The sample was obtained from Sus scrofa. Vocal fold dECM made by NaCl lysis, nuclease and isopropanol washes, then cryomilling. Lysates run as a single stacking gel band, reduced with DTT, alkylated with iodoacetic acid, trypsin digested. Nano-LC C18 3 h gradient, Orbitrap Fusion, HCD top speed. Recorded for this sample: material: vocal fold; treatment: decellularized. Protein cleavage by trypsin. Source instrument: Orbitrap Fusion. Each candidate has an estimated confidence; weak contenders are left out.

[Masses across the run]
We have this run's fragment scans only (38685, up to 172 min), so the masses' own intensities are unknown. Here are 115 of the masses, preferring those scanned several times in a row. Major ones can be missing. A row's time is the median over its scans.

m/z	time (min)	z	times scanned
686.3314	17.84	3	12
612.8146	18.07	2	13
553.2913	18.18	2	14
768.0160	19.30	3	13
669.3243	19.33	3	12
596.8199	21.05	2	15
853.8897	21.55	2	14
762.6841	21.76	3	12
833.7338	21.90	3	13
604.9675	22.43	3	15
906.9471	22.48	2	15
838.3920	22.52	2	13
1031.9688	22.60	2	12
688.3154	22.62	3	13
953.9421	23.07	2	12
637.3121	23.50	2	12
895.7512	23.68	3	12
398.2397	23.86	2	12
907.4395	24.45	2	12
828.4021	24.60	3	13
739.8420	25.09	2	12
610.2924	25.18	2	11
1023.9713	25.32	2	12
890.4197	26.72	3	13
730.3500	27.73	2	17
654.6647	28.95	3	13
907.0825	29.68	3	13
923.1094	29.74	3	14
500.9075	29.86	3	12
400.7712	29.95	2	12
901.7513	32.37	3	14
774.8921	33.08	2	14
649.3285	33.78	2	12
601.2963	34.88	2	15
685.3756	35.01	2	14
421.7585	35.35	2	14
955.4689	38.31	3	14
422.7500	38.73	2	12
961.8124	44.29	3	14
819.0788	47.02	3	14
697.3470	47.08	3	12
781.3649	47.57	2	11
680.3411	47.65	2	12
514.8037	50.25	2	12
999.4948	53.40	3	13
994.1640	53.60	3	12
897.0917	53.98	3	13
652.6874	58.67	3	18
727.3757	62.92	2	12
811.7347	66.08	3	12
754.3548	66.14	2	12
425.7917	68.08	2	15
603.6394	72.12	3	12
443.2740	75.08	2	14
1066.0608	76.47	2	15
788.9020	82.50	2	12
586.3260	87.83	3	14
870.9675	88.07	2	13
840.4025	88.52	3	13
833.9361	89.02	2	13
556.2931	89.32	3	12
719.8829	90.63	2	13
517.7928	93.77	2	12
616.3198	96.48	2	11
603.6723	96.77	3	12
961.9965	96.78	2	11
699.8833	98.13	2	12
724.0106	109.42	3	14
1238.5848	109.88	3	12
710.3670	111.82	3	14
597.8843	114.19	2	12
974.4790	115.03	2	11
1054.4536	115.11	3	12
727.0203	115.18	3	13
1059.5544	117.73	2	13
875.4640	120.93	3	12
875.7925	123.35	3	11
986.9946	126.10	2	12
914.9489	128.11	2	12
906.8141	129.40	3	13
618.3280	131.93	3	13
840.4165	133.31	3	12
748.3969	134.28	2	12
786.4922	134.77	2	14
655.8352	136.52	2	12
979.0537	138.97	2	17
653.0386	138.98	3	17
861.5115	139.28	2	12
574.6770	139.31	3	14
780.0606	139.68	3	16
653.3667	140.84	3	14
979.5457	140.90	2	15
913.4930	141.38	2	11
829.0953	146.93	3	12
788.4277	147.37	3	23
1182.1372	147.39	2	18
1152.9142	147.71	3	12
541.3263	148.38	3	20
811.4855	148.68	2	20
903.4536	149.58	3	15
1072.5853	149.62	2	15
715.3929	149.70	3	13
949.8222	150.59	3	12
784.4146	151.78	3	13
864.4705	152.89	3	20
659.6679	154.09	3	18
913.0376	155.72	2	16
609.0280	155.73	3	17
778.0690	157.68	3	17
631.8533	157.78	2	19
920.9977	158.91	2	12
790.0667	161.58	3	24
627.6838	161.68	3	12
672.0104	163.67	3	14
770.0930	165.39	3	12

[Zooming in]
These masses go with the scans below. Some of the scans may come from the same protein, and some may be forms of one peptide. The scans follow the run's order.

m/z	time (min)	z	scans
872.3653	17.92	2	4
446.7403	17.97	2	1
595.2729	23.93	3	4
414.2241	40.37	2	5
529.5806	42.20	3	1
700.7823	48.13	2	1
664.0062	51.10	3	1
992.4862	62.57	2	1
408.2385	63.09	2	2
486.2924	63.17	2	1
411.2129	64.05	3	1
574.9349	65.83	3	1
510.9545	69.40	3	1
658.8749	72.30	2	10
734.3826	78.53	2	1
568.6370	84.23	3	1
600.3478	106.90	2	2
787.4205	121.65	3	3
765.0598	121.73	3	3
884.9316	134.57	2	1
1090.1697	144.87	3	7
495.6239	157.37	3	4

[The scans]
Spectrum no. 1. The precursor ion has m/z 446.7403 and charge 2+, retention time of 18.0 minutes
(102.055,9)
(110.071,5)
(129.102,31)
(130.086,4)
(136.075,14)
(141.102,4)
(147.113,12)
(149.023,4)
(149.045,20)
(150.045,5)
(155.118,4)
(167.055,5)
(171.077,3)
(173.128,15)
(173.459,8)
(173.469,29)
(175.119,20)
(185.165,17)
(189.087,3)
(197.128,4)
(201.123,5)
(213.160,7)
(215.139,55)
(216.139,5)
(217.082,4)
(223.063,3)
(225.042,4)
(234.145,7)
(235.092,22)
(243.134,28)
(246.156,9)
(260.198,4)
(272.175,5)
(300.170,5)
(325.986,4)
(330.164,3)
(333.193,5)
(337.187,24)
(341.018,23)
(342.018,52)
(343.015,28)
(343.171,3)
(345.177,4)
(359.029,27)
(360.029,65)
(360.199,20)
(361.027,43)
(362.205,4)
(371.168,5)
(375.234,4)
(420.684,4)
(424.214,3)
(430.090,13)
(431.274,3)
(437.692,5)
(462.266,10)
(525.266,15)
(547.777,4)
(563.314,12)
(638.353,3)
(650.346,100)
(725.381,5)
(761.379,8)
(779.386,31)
Ions assigned: 175.119: y1 +R, 375.234: y3 +SL, 462.266: y4 +S, 563.314: y5 +T, 650.346: y6 +S, 779.386: y7 +E, 243.134: b2 +IE, 330.164: b3 +S, 761.379: y7-H2O, 215.139: a2, 102.055: Imm-E
Best candidate: IESTSSLR
Estimated probability: 99%
Next best: none
Source protein: Ig-like domain-containing protein (A0A5G2QM05)

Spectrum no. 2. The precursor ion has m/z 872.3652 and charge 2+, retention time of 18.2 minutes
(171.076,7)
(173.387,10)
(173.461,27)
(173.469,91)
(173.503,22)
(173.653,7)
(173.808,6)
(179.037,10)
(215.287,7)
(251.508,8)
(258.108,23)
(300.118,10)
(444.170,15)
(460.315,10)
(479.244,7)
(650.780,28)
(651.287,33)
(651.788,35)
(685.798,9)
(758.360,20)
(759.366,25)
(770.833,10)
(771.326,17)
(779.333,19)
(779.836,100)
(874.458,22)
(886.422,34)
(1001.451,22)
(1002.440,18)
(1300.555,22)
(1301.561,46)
Ions assigned: 1001.451: y8, 171.076: b1 +(+42.01)-Q
Best candidate: (+42.01)-QGC(+58.01)PQEREEEGPER
Estimated probability: 55%
Next best: none
Source protein: GPI transamidase component PIG-T isoform 1 (A0A480WTG5), if the peptide is right

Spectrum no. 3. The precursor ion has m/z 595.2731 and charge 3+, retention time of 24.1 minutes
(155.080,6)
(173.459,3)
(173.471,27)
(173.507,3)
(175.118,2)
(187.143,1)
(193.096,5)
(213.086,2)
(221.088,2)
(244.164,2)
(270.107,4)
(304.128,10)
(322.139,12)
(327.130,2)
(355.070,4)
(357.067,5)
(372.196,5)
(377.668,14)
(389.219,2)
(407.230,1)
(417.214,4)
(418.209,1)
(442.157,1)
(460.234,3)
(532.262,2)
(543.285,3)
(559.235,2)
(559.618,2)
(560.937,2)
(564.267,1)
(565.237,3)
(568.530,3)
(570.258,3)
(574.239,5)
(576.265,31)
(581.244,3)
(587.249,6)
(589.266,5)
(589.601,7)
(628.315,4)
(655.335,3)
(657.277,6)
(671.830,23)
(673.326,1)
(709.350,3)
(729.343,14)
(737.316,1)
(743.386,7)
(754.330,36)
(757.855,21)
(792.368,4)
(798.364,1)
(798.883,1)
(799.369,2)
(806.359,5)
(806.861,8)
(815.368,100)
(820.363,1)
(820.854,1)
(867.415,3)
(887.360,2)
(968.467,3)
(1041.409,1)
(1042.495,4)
Ions assigned: nothing assigned
Best candidate: no reliable match
Some peaks fit a peptide that may have been co-isolated: GYTLPPHC(+58.01)SR (2+, m/z 594.78): 175.118: y1, 322.139: b3, 657.277: y5, 754.330: y6, 867.415: y7, 968.467: y8

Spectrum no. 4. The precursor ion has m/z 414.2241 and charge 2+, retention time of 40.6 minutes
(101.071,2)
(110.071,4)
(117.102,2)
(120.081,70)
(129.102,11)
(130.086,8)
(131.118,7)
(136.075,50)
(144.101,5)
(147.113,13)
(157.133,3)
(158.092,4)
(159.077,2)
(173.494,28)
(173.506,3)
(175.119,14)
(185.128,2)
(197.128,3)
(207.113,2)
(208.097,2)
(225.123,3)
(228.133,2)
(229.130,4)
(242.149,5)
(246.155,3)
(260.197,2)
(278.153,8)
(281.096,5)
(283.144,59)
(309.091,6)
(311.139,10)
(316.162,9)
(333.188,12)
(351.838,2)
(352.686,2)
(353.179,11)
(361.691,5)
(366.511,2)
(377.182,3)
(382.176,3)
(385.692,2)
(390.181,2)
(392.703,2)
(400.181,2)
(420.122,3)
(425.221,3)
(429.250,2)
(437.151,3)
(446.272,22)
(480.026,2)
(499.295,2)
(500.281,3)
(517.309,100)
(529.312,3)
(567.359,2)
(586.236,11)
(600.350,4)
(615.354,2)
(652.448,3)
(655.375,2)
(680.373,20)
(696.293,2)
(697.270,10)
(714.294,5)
Ions assigned: 175.119: y1 +R, 246.155: y2 +A, 333.188: y3 +S, 446.272: y4 +L, 517.309: y5 +A, 680.373: y6 +Y, 311.139: b2 +FY, 382.176: b3 +A, 158.092: y1-NH3, 229.130: y2-NH3, 316.162: y3-NH3, 429.250: y4-NH3, 499.295: y5-H2O, 500.281: y5-NH3, 283.144: a2, 157.133: int(AL-CO), 159.077: int(SA), 185.128: int(AL), 120.081: Imm-F, 136.075: Imm-Y
Best candidate: FYALSAR
Estimated probability: 98%
Next best: none
Source protein: Calreticulin (CALR, P28491)

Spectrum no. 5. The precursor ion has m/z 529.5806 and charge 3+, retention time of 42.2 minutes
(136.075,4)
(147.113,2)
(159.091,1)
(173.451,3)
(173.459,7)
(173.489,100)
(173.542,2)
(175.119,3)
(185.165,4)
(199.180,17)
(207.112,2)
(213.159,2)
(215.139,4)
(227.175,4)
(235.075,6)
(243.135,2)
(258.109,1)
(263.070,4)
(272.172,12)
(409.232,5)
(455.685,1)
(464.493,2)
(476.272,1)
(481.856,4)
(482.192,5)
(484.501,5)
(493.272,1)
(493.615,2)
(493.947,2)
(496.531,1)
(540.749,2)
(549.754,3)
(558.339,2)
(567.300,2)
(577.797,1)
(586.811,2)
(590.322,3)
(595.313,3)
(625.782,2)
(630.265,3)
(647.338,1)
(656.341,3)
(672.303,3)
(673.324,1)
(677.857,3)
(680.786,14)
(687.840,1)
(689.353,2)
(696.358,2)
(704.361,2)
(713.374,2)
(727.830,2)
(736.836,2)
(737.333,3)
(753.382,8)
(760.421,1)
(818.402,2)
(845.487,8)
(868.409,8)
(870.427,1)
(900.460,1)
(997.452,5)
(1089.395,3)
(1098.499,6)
Ions assigned: 175.119: y1 +R, 272.172: y2 +P, 409.232: y3 +H, 595.313: y4 +W, 696.358: y5 +T, 753.382: y6 +G, 868.409: y7 +D, 997.452: y8 +E, 1098.499: y9 +T, 549.754: y9^2, 630.265: y10^2 +C(+58.01), 680.786: y11^2 +T, 737.333: y12^2 +I, 227.175: b2 +II, 540.749: y9-H2O^2, 199.180: a2, 159.091: Imm-W
Best candidate: IITC(+58.01)TEDGTWHPR
Estimated probability: 99%
Next best: none
Source protein: Apolipoprotein R (APOR, Q03472)
Probable co-eluting peptide: LEHLYLNNNSIEK (3+, m/z 529.61): 147.113: y1, 243.135: b2, 476.272: y4, 656.341: b5, 704.361: y6, 818.402: y7

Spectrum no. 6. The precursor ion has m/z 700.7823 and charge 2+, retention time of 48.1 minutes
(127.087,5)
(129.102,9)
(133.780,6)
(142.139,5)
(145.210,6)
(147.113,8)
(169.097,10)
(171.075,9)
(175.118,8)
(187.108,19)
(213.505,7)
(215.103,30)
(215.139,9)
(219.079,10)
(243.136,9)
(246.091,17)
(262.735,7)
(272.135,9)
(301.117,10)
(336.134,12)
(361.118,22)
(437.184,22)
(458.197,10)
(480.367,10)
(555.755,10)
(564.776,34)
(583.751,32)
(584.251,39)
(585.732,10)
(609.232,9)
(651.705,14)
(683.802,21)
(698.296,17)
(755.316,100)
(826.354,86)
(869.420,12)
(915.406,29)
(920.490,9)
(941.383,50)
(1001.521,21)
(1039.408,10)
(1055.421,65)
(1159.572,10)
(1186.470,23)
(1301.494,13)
Ions assigned: 175.118: y1 +R, 336.134: y2 +C(+58.01), 437.184: y3 +T, 584.251: y4 +F, 698.296: y5 +N, 755.316: y6 +G, 826.354: y7 +A, 941.383: y8 +D, 1055.421: y9 +N, 1186.470: y10 +M, 1301.494: y11 +D, 215.103: b2 +VD, 187.108: a2, 246.091: int(MN), 301.117: int(NDA), 361.118: int(DMN)
Best candidate: VDMNDAGNFTC(+58.01)R
Estimated probability: 99%
Next best: none
Source protein: Ig-like domain-containing protein (A0A5G2QM05)

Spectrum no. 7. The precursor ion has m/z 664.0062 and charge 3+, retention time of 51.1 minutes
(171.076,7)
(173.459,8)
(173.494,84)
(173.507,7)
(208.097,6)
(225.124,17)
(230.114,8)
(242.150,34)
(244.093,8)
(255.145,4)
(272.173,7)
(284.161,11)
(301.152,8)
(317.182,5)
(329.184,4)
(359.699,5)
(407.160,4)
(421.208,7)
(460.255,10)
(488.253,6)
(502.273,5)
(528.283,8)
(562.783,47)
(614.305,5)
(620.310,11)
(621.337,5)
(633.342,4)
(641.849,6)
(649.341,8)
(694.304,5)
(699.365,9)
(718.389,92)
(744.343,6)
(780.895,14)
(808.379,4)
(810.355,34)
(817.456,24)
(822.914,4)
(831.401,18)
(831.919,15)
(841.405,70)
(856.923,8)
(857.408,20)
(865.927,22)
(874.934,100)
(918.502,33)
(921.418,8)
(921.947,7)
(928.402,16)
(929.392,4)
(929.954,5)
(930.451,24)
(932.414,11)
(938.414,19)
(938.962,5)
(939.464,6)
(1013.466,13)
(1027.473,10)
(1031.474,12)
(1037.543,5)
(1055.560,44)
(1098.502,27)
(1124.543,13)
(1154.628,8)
Ions assigned: 272.173: y2 +PR, 621.337: y5 +SYV, 718.389: y6 +P, 359.699: y6^2, 817.456: y7 +V, 918.502: y8 +T, 1055.560: y9 +H, 528.283: y9^2, 1154.628: y10 +V, 641.849: y11^2 +Q, 699.365: y12^2 +D, 780.895: y13^2 +Y, 874.934: y15^2 +ST, 938.962: y16^2 +Q, 242.150: b2 +IQ, 329.184: b3 +S, 255.145: y2-NH3, 1037.543: y9-H2O, 633.342: y11-NH3^2, 822.914: y14-NH3^2, 865.927: y15-H2O^2, 929.954: y16-H2O^2, 930.451: y16-NH3^2, 225.124: b2-NH3, 244.093: int(DQ), 284.161: int(VPS), 939.464: y16^2 13C
Best candidate: IQSTYDQVHTVPSYVPR
Estimated probability: 99%
Next best: none
Source protein: ABI family member 3 binding protein (ABI3BP, A0A8D1C1Z1)

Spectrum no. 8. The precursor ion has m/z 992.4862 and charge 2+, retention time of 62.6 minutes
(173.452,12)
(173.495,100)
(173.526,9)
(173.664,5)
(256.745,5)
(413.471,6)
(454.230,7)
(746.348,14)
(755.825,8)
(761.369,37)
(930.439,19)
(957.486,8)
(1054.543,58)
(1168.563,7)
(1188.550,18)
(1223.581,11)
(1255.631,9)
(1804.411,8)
Ions assigned: 761.369: y7, 957.486: y9 +PV, 1054.543: y10 +P, 1168.563: y11 +N, 1255.631: y12 +S, 454.230: b4, 930.439: b8, 1223.581: b11 +PPV
Best candidate: IPNEFQSNPPVPSDDSIK
Estimated probability: 90%
Next best: none
Source protein: Heme-binding protein 1 (HEBP1, Q5ISC6)

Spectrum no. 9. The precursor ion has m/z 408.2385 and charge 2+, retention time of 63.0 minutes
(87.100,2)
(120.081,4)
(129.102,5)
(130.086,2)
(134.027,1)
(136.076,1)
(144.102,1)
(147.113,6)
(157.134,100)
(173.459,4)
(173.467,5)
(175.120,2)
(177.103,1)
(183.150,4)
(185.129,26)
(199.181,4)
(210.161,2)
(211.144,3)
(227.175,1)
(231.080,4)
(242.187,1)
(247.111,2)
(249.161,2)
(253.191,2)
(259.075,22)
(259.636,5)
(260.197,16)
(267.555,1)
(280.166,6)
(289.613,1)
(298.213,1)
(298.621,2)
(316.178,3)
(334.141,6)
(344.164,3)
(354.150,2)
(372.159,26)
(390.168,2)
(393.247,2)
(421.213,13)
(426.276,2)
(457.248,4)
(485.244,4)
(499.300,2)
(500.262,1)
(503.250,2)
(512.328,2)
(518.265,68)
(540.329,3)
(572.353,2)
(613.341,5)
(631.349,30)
Ions assigned: 147.113: y1 +K, 260.197: y2 +I, 421.213: y3 +C(+58.01), 518.265: y4 +P, 259.636: y4^2, 631.349: y5 +I, 316.178: y5^2, 185.129: b2 +AI, 298.213: b3 +I, 129.102: y1-H2O, 130.086: y1-NH3, 242.187: y2-H2O, 157.134: a2, 183.150: int(IP-CO), 199.181: int(II-CO), 211.144: int(IP), 227.175: int(II), 231.080: int(PC(+58.01)-CO), 259.075: int(PC(+58.01)), 372.159: int(IPC(+58.01)), 485.244: int(IIPC(+58.01))
Best candidate: AIIPC(+58.01)IK
Estimated probability: 45%
Next best: AILPC(+58.01)IK 45%
Source protein: RNA helicase (A0A8D1XGK8)

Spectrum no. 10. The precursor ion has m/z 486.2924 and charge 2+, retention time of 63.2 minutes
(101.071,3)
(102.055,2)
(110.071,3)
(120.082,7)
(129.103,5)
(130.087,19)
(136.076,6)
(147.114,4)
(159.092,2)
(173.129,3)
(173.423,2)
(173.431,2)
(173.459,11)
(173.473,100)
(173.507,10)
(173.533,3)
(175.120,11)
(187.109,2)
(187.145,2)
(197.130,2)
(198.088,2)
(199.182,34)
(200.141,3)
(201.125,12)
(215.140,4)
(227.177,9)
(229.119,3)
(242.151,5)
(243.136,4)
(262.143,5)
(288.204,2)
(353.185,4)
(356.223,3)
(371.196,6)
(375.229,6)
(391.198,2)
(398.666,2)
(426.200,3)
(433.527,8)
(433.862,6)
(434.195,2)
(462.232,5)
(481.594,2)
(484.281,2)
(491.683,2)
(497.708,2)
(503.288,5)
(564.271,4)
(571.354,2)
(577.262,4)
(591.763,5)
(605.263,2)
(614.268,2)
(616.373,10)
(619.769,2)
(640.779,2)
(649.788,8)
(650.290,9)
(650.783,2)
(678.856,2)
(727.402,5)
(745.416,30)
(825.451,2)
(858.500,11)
Ions assigned: 147.114: y1 +K, 262.143: y2 +D, 375.229: y3 +I, 503.288: y4 +Q, 616.373: y5 +L, 745.416: y6 +E, 858.500: y7 +L, 227.177: b2 +LL, 356.223: b3 +E, 129.103: y1-H2O, 130.087: y1-NH3, 727.402: y6-H2O, 199.182: a2, 353.185: int(ELQ-H2O), 371.196: int(ELQ), 484.281: int(LELQ), 101.071: Imm-Q, 102.055: Imm-E
Best candidate: LLELQIDK
Estimated probability: 99%
Next best: none
Source protein: Apolipoprotein R (APOR, Q03472)

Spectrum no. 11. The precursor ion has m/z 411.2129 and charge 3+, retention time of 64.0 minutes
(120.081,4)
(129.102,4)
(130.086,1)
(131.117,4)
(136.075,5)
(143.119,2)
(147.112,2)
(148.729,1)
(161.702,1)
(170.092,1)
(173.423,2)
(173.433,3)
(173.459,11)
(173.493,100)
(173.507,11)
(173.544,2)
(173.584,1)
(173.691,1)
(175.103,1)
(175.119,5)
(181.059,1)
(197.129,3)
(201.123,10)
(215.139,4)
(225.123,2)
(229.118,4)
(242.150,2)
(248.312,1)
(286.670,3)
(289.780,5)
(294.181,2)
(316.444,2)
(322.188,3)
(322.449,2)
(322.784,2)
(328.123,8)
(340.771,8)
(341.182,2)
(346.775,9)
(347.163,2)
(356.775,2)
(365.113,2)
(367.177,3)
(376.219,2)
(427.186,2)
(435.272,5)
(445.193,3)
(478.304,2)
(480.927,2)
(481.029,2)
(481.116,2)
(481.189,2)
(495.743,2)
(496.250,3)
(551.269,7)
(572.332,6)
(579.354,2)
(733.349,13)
Ions assigned: 175.119: y1 +R, 322.188: y2 +F, 435.272: y3 +L, 572.332: y4 +H, 286.670: y4^2, 733.349: y5 +C(+58.01), 367.177: y5^2, 495.743: y8^2 +SGI, 242.150: b2 +LQ, 225.123: b2-NH3, 120.081: Imm-F
Best candidate: LQSGIC(+58.01)HLFR
Estimated probability: 99%
Next best: none
Source protein: Aspartate--tRNA ligase, cytoplasmic (F1S0D9)

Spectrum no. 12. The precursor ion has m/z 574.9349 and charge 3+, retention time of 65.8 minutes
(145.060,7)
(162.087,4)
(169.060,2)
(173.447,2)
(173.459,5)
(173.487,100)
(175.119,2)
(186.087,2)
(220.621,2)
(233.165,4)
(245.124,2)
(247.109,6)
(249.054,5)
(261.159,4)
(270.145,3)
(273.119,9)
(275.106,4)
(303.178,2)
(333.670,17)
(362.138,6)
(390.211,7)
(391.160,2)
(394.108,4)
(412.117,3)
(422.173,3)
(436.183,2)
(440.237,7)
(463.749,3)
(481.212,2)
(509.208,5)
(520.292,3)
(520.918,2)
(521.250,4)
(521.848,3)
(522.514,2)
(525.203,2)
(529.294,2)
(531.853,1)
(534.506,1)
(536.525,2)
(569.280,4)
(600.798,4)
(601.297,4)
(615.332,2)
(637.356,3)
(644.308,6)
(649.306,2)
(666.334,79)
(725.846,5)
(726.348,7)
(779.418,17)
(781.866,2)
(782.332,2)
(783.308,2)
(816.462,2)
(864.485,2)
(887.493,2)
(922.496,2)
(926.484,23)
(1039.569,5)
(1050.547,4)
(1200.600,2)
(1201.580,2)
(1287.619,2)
Ions assigned: 175.119: y1 +R, 303.178: y3 +AG, 440.237: y4 +H, 220.621: y4^2, 569.280: y5 +E, 666.334: y6 +P, 333.670: y6^2, 779.418: y7 +L, 390.211: y7^2, 926.484: y8 +F, 463.749: y8^2, 1039.569: y9 +I, 520.292: y9^2, 600.798: y10^2 +C(+58.01), 1287.619: y11 +S, 644.308: y11^2, 725.846: y12^2 +Y, 145.060: b2 +SG, 273.119: b3 +Q, 436.183: b4 +Y, 649.306: y6-NH3, 245.124: a3, 186.087: int(GQ), 233.165: int(IF-CO), 247.109: int(C(+58.01)I-CO), 249.054: int(SC(+58.01)), 261.159: int(IF), 275.106: int(C(+58.01)I), 362.138: int(SC(+58.01)I), 394.108: int(YSC(+58.01)-H2O), 412.117: int(YSC(+58.01)), 422.173: int(C(+58.01)IF), 509.208: int(SC(+58.01)IF), 525.203: int(YSC(+58.01)I), 601.297: y10^2 13C, 726.348: y12^2 13C
Best candidate: SGQYSC(+58.01)IFLPEHAGR
Estimated probability: 99%
Next best: none
Source protein: Basigin (BSG, A0A8D0QPS6)

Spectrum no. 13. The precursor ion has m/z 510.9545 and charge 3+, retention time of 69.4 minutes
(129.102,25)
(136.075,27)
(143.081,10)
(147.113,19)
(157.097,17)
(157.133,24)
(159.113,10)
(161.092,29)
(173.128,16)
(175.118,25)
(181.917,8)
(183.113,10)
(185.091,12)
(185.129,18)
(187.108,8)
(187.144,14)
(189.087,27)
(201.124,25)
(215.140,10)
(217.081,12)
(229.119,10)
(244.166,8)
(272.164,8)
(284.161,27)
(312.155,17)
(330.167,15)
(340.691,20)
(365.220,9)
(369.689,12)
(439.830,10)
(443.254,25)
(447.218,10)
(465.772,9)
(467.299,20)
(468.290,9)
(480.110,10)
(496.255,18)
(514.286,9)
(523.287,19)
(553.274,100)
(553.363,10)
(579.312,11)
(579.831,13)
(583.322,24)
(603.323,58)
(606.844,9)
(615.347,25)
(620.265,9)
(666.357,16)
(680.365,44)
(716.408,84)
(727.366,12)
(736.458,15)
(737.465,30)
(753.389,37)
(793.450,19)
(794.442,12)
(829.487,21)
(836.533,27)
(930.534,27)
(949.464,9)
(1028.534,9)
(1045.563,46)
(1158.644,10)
Ions assigned: 175.118: y1 +R, 603.323: y4 +NQK(+58.01), 716.408: y5 +I, 829.487: y6 +I, 930.534: y7 +T, 465.772: y7^2, 1045.563: y8 +D, 523.287: y8^2, 1158.644: y9 +I, 579.831: y9^2, 615.347: y10^2 +A, 189.087: b2 +TS, 1028.534: y8-NH3, 514.286: y8-H2O^2, 606.844: y10-NH3^2, 284.161: b3-H2O, 468.290: b5-H2O, 161.092: a2, 312.155: int(IDT-H2O), 330.167: int(IDT)
Best candidate: TSIAIDTIINQK(+58.01)R
Estimated probability: 70%
Next best: none
Source protein: ATP synthase F(1) complex subunit alpha, mitochondrial (ATP5F1A, P80021), if the peptide is right

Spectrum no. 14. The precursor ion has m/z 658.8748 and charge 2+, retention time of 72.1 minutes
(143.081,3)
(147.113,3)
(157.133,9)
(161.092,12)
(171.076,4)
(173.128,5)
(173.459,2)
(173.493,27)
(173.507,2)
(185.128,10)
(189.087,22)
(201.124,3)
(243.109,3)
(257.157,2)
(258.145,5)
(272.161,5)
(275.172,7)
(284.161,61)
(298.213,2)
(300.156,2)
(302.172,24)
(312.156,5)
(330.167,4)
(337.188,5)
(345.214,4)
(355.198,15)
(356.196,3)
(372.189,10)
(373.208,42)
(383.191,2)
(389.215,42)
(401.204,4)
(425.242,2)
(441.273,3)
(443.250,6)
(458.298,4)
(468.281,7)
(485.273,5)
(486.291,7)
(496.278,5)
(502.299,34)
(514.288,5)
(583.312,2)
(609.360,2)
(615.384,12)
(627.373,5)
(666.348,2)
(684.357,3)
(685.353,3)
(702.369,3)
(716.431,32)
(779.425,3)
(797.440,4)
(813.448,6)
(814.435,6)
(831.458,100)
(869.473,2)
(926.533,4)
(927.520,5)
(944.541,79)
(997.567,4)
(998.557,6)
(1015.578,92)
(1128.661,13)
Ions assigned: 147.113: y1 +K, 275.172: y2 +Q, 389.215: y3 +N, 502.299: y4 +I, 615.384: y5 +I, 716.431: y6 +T, 831.458: y7 +D, 944.541: y8 +I, 1015.578: y9 +A, 1128.661: y10 +I, 189.087: b2 +TS, 302.172: b3 +I, 373.208: b4 +A, 486.291: b5 +I, 702.369: b7 +DT, 258.145: y2-NH3, 372.189: y3-NH3, 485.273: y4-NH3, 813.448: y7-H2O, 814.435: y7-NH3, 926.533: y8-H2O, 927.520: y8-NH3, 997.567: y9-H2O, 998.557: y9-NH3, 171.076: b2-H2O, 284.161: b3-H2O, 355.198: b4-H2O, 468.281: b5-H2O, 583.312: b6-H2O, 684.357: b7-H2O, 797.440: b8-H2O, 161.092: a2, 345.214: a4, 458.298: a5, 157.133: int(IA-CO), 173.128: int(SI-CO), 185.128: int(IA), 201.124: int(SI), 243.109: int(NQ), 272.161: int(SIA), 298.213: int(IAI), 300.156: int(AID), 312.156: int(IDT-H2O), 330.167: int(IDT), 401.204: int(AIDT), 443.250: int(IDTI)
Best candidate: TSIAIDTIINQK
Estimated probability: 99%
Next best: none
Source protein: ATP synthase F(1) complex subunit alpha, mitochondrial (ATP5F1A, P80021)

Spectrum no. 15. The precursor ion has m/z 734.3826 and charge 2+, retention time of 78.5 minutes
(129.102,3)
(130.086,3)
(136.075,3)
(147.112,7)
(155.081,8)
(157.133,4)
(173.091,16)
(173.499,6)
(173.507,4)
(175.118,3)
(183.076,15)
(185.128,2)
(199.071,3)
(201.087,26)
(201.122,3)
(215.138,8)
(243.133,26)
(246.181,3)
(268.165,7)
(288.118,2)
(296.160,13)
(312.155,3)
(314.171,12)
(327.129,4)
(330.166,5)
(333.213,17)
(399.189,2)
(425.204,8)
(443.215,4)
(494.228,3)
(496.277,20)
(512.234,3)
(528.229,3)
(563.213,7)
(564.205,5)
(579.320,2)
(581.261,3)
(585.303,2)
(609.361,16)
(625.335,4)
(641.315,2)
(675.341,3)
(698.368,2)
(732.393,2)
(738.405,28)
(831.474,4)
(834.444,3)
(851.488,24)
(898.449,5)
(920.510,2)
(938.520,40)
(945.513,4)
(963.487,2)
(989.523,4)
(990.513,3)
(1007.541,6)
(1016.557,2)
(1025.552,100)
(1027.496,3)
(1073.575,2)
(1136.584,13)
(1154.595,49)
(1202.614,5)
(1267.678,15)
Ions assigned: 147.112: y1 +K, 246.181: y2 +V, 333.213: y3 +S, 496.277: y4 +Y, 609.361: y5 +L, 738.405: y6 +E, 851.488: y7 +L, 938.520: y8 +S, 1025.552: y9 +S, 1154.595: y10 +E, 1267.678: y11 +L, 201.087: b2 +EA, 314.171: b3 +L, 443.215: b4 +E, 129.102: y1-H2O, 130.086: y1-NH3, 920.510: y8-H2O, 1007.541: y9-H2O, 1136.584: y10-H2O, 625.335: y11-H2O^2, 183.076: b2-H2O, 296.160: b3-H2O, 425.204: b4-H2O, 512.234: b5-H2O, 173.091: a2, 157.133: int(AL-CO), 185.128: int(AL), 201.122: int(SL), 215.138: int(LE-CO), 243.133: int(LE), 312.155: int(LES-H2O), 330.166: int(LES), 136.075: Imm-Y
Best candidate: EALESSLELYSVK
Estimated probability: 99%
Next best: none
Source protein: Ig-like domain-containing protein (A0A5G2QM05)

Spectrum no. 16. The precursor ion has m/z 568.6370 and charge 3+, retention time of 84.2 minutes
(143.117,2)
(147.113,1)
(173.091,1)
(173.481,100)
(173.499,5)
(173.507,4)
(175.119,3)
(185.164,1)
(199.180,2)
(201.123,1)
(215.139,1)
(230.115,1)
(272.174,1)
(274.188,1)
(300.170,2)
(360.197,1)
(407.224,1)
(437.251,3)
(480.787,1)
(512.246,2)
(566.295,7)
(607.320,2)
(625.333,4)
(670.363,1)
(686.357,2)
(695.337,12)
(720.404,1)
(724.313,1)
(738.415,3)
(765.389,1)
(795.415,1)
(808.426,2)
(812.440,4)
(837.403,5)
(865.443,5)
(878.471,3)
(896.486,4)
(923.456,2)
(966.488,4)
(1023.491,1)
Ions assigned: 175.119: y1 +R, 274.188: y2 +V, 437.251: y3 +Y, 566.295: y4 +E, 695.337: y5 +E, 808.426: y6 +L, 865.443: y7 +G, 966.488: y8 +T, 173.091: b2 +TA, 512.246: b5 +THT, 625.333: b6 +L, 738.415: b7 +I, 896.486: b9 +TG, 765.389: b14^2, 607.320: b6-H2O, 720.404: b7-H2O, 878.471: b9-H2O
Best candidate: TATHTLITGLEEYVR
Estimated probability: 99%
Next best: none
Source protein: Large proline-rich protein BAG6 (BAG6, A5D9M6)

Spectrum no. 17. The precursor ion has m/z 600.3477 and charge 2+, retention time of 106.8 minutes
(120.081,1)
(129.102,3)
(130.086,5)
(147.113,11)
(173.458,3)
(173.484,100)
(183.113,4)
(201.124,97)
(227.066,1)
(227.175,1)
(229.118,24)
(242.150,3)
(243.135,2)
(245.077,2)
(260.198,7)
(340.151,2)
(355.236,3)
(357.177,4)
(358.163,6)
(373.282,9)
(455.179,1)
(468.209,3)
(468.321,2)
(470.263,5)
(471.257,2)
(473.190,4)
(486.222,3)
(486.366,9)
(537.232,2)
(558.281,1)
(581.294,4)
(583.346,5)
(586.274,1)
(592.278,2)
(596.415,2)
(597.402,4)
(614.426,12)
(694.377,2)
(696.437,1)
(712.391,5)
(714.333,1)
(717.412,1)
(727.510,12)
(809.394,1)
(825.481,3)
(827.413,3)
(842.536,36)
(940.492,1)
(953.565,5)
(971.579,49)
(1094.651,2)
Ions assigned: 147.113: y1 +K, 260.198: y2 +I, 373.282: y3 +L, 486.366: y4 +I, 614.426: y5 +Q, 727.510: y6 +L, 842.536: y7 +D, 971.579: y8 +E, 229.118: b2 +DL, 358.163: b3 +E, 473.190: b4 +D, 586.274: b5 +L, 714.333: b6 +Q, 827.413: b7 +I, 129.102: y1-H2O, 130.086: y1-NH3, 597.402: y5-NH3, 953.565: y8-H2O, 340.151: b3-H2O, 455.179: b4-H2O, 201.124: a2, 558.281: a5, 227.066: int(ED-H2O), 227.175: int(IL), 242.150: int(LQ), 243.135: int(LE), 245.077: int(ED), 355.236: int(LQI), 357.177: int(DLQ), 468.321: int(LQIL), 470.263: int(DLQI), 486.222: int(EDLQ)
Best candidate: DLEDLQILIK
Estimated probability: 99%
Next best: none
Source protein: Aconitate hydratase, mitochondrial (ACO2, P16276)

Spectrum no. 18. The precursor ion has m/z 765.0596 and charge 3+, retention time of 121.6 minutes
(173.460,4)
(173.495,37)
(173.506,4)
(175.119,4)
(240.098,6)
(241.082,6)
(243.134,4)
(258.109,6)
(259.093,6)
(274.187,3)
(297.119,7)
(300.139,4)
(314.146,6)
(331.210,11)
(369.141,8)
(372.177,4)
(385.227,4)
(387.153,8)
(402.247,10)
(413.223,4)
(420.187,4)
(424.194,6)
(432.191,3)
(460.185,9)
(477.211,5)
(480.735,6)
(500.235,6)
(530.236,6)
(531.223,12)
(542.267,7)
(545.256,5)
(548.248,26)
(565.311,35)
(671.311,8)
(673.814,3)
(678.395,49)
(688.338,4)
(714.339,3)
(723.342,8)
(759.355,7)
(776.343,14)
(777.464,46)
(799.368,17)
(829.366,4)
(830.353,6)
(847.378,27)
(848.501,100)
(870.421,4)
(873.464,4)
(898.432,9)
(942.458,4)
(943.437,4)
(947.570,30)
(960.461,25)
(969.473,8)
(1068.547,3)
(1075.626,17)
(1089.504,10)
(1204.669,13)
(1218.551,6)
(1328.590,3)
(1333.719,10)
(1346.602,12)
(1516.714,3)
Ions assigned: 175.119: y1 +R, 274.187: y2 +V, 331.210: y3 +G, 402.247: y4 +A, 565.311: y5 +Y, 678.395: y6 +I, 777.464: y7 +V, 848.501: y8 +A, 947.570: y9 +V, 1075.626: y10 +Q, 1204.669: y11 +E, 1333.719: y12 +E, 873.464: y16^2, 314.146: b3 +QGQ, 477.211: b4 +Y, 548.248: b5 +A, 776.343: b7 +PM, 847.378: b8 +A, 960.461: b9 +I, 1089.504: b10 +E, 1218.551: b11 +E, 1346.602: b12 +Q, 1516.714: b14 +VA, 297.119: b3-NH3, 460.185: b4-NH3, 530.236: b5-H2O, 531.223: b5-NH3, 829.366: b8-H2O, 830.353: b8-NH3, 942.458: b9-H2O, 943.437: b9-NH3, 1328.590: b12-H2O, 240.098: int(EQ-H2O), 241.082: int(EE-H2O), 243.134: int(IE), 258.109: int(EQ), 259.093: int(EE), 300.139: int(APM), 369.141: int(EEQ-H2O), 372.177: int(IEE), 387.153: int(EEQ), 413.223: int(PMAI), 420.187: int(GQYA), 500.235: int(IEEQ), 542.267: int(PMAIE), 671.311: int(PMAIEE)
Best candidate: QGQYAPMAIEEQVAVIYAGVR
Estimated probability: 99%
Next best: none
Source protein: ATP synthase F(1) complex subunit alpha, mitochondrial (ATP5F1A, P80021)

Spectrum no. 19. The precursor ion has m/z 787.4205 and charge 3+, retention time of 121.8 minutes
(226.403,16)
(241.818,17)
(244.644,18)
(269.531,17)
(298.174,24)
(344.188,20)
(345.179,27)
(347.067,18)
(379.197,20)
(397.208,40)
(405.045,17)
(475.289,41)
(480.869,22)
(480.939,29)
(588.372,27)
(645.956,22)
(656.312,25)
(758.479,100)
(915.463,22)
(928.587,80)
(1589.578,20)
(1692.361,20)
Ions assigned: 475.289: y4, 588.372: y5 +L, 758.479: y7 +GL, 928.587: y9 +GL, 345.179: y3-NH3, 397.208: b4-H2O
Best candidate: ELTAVSNNAGVDNFGLGLLLQSK
Estimated probability: 60%
Next best: none
Source protein: Succinyl-CoA:3-ketoacid coenzyme A transferase 1, mitochondrial (OXCT1, Q29551), if the peptide is right

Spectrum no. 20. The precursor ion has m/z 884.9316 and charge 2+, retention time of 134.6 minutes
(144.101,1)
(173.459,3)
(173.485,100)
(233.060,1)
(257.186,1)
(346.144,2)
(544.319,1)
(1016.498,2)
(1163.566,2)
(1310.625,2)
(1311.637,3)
Ions assigned: 544.319: y6, 1016.498: y10, 1163.566: y11 +F, 1310.625: y12 +F, 233.060: b2 +AC(+58.01), 346.144: b3 +L, 1311.637: y12 13C
Best candidate: AC(+58.01)LIFFDEIDAIGGAR
Estimated probability: 90%
Next best: none
Source protein: 26S proteasome regulatory subunit 7 (PSMC2, A0A8D0VT21)

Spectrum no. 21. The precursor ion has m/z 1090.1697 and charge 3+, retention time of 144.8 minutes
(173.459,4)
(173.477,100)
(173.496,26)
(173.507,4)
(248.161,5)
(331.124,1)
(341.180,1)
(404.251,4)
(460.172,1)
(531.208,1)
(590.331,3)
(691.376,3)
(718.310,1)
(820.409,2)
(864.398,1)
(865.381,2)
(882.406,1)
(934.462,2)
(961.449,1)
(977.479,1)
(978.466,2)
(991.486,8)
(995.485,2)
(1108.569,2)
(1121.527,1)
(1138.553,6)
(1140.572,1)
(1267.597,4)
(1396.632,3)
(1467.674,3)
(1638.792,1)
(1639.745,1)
Ions assigned: 248.161: y2 +TK, 404.251: y4 +GV, 590.331: y5 +W, 691.376: y6 +T, 934.462: y8 +NE, 991.486: y9 +G, 1138.553: y10 +F, 1267.597: y11 +E, 1396.632: y12 +E, 1467.674: y13 +A, 882.406: b8, 995.485: b9 +L, 1108.569: b10 +I, 1121.527: y10-NH3, 341.180: b4-H2O, 718.310: b7-NH3, 864.398: b8-H2O, 865.381: b8-NH3, 977.479: b9-H2O, 978.466: b9-NH3, 331.124: int(TND), 460.172: int(TNDE)
Best candidate: SGTIFDNFLITNDEAYAEEFGNETWGVTK
Estimated probability: 99%
Next best: none
Source protein: Calreticulin (CALR, P28491)

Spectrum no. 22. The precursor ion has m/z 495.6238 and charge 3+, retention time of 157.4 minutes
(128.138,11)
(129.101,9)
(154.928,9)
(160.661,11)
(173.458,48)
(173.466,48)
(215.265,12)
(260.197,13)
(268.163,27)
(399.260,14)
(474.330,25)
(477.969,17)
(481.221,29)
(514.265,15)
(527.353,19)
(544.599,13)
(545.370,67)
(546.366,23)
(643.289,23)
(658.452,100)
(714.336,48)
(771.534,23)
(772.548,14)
Ions assigned: 545.370: y4, 658.452: y5 +L, 771.534: y6 +I, 714.336: b6, 129.101: y1-H2O, 527.353: y4-H2O, 399.260: int(IK(+58.01)V)
Best candidate: DLEDLQILIK(+58.01)VK
Estimated probability: 35%
Next best: none
Source protein: Aconitate hydratase, mitochondrial (ACO2, P16276), if the peptide is right

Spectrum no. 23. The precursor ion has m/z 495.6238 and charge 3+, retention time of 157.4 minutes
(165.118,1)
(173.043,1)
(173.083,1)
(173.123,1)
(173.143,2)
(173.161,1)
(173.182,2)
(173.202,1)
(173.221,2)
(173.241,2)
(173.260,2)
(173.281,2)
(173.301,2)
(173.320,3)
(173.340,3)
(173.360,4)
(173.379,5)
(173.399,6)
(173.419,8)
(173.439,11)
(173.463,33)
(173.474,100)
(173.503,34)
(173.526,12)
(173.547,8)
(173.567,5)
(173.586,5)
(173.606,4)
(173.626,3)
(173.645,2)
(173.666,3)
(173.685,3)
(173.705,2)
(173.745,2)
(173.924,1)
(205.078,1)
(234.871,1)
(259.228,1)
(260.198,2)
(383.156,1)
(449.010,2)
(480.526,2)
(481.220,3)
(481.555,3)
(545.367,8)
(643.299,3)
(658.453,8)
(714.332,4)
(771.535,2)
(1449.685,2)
Ions assigned: 545.367: y4, 658.453: y5 +L, 771.535: y6 +I, 714.332: b6
Best candidate: DLEDLQILIK(+58.01)VK
Estimated probability: 35%
Next best: none
Source protein: Aconitate hydratase, mitochondrial (ACO2, P16276), if the peptide is right

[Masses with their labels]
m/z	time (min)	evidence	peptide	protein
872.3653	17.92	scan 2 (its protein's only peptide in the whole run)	(+42.01)-QGC(+58.01)PQEREEEGPER (uncertain)	GPI transamidase component PIG-T isoform 1 (A0A480WTG5), if the peptide is right (rests on one peptide)
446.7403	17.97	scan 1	IESTSSLR	Ig-like domain-containing protein (A0A5G2QM05)
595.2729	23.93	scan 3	unassigned	-
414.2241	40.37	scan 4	FYALSAR	CALR
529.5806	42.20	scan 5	IITC(+58.01)TEDGTWHPR	APOR
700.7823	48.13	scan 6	VDMNDAGNFTC(+58.01)R	Ig-like domain-containing protein (A0A5G2QM05)
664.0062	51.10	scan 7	IQSTYDQVHTVPSYVPR	ABI3BP
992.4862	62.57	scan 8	IPNEFQSNPPVPSDDSIK	HEBP1
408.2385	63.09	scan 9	AIIPC(+58.01)IK (I or L uncertain)	RNA helicase (A0A8D1XGK8)
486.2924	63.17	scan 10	LLELQIDK	APOR
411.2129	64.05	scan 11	LQSGIC(+58.01)HLFR	Aspartate--tRNA ligase, cytoplasmic (F1S0D9)
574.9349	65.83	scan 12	SGQYSC(+58.01)IFLPEHAGR	BSG
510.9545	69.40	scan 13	TSIAIDTIINQK(+58.01)R (uncertain)	ATP5F1A, if the peptide is right
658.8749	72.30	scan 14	TSIAIDTIINQK	ATP5F1A
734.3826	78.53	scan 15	EALESSLELYSVK	Ig-like domain-containing protein (A0A5G2QM05)
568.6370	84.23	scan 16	TATHTLITGLEEYVR	BAG6
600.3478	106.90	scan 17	DLEDLQILIK	ACO2
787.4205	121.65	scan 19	ELTAVSNNAGVDNFGLGLLLQSK (uncertain)	OXCT1, if the peptide is right
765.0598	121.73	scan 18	QGQYAPMAIEEQVAVIYAGVR	ATP5F1A
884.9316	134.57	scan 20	AC(+58.01)LIFFDEIDAIGGAR	PSMC2
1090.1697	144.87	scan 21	SGTIFDNFLITNDEAYAEEFGNETWGVTK	CALR
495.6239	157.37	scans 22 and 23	DLEDLQILIK(+58.01)VK (only a guess)	ACO2, if the peptide is right

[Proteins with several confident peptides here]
- Scans 1, 6 and 15: 3 peptides of Ig-like domain-containing protein (A0A5G2QM05). These scans cover residues 134-145, 216-228 and 451-458 of its 545 residues.
- Scans 4 and 21: 2 peptides of Calreticulin (CALR, P28491). These scans cover residues 74-80 and 323-351 of its 417 residues.
- Scans 5 and 10: 2 peptides of Apolipoprotein R (APOR, Q03472). These scans cover residues 127-139 and 185-192 of its 202 residues.
- Scans 14 and 18: 2 peptides of ATP synthase F(1) complex subunit alpha, mitochondrial (ATP5F1A, P80021). These scans cover residues 219-230 and 473-493 of its 553 residues. Scan 13 may belong here too.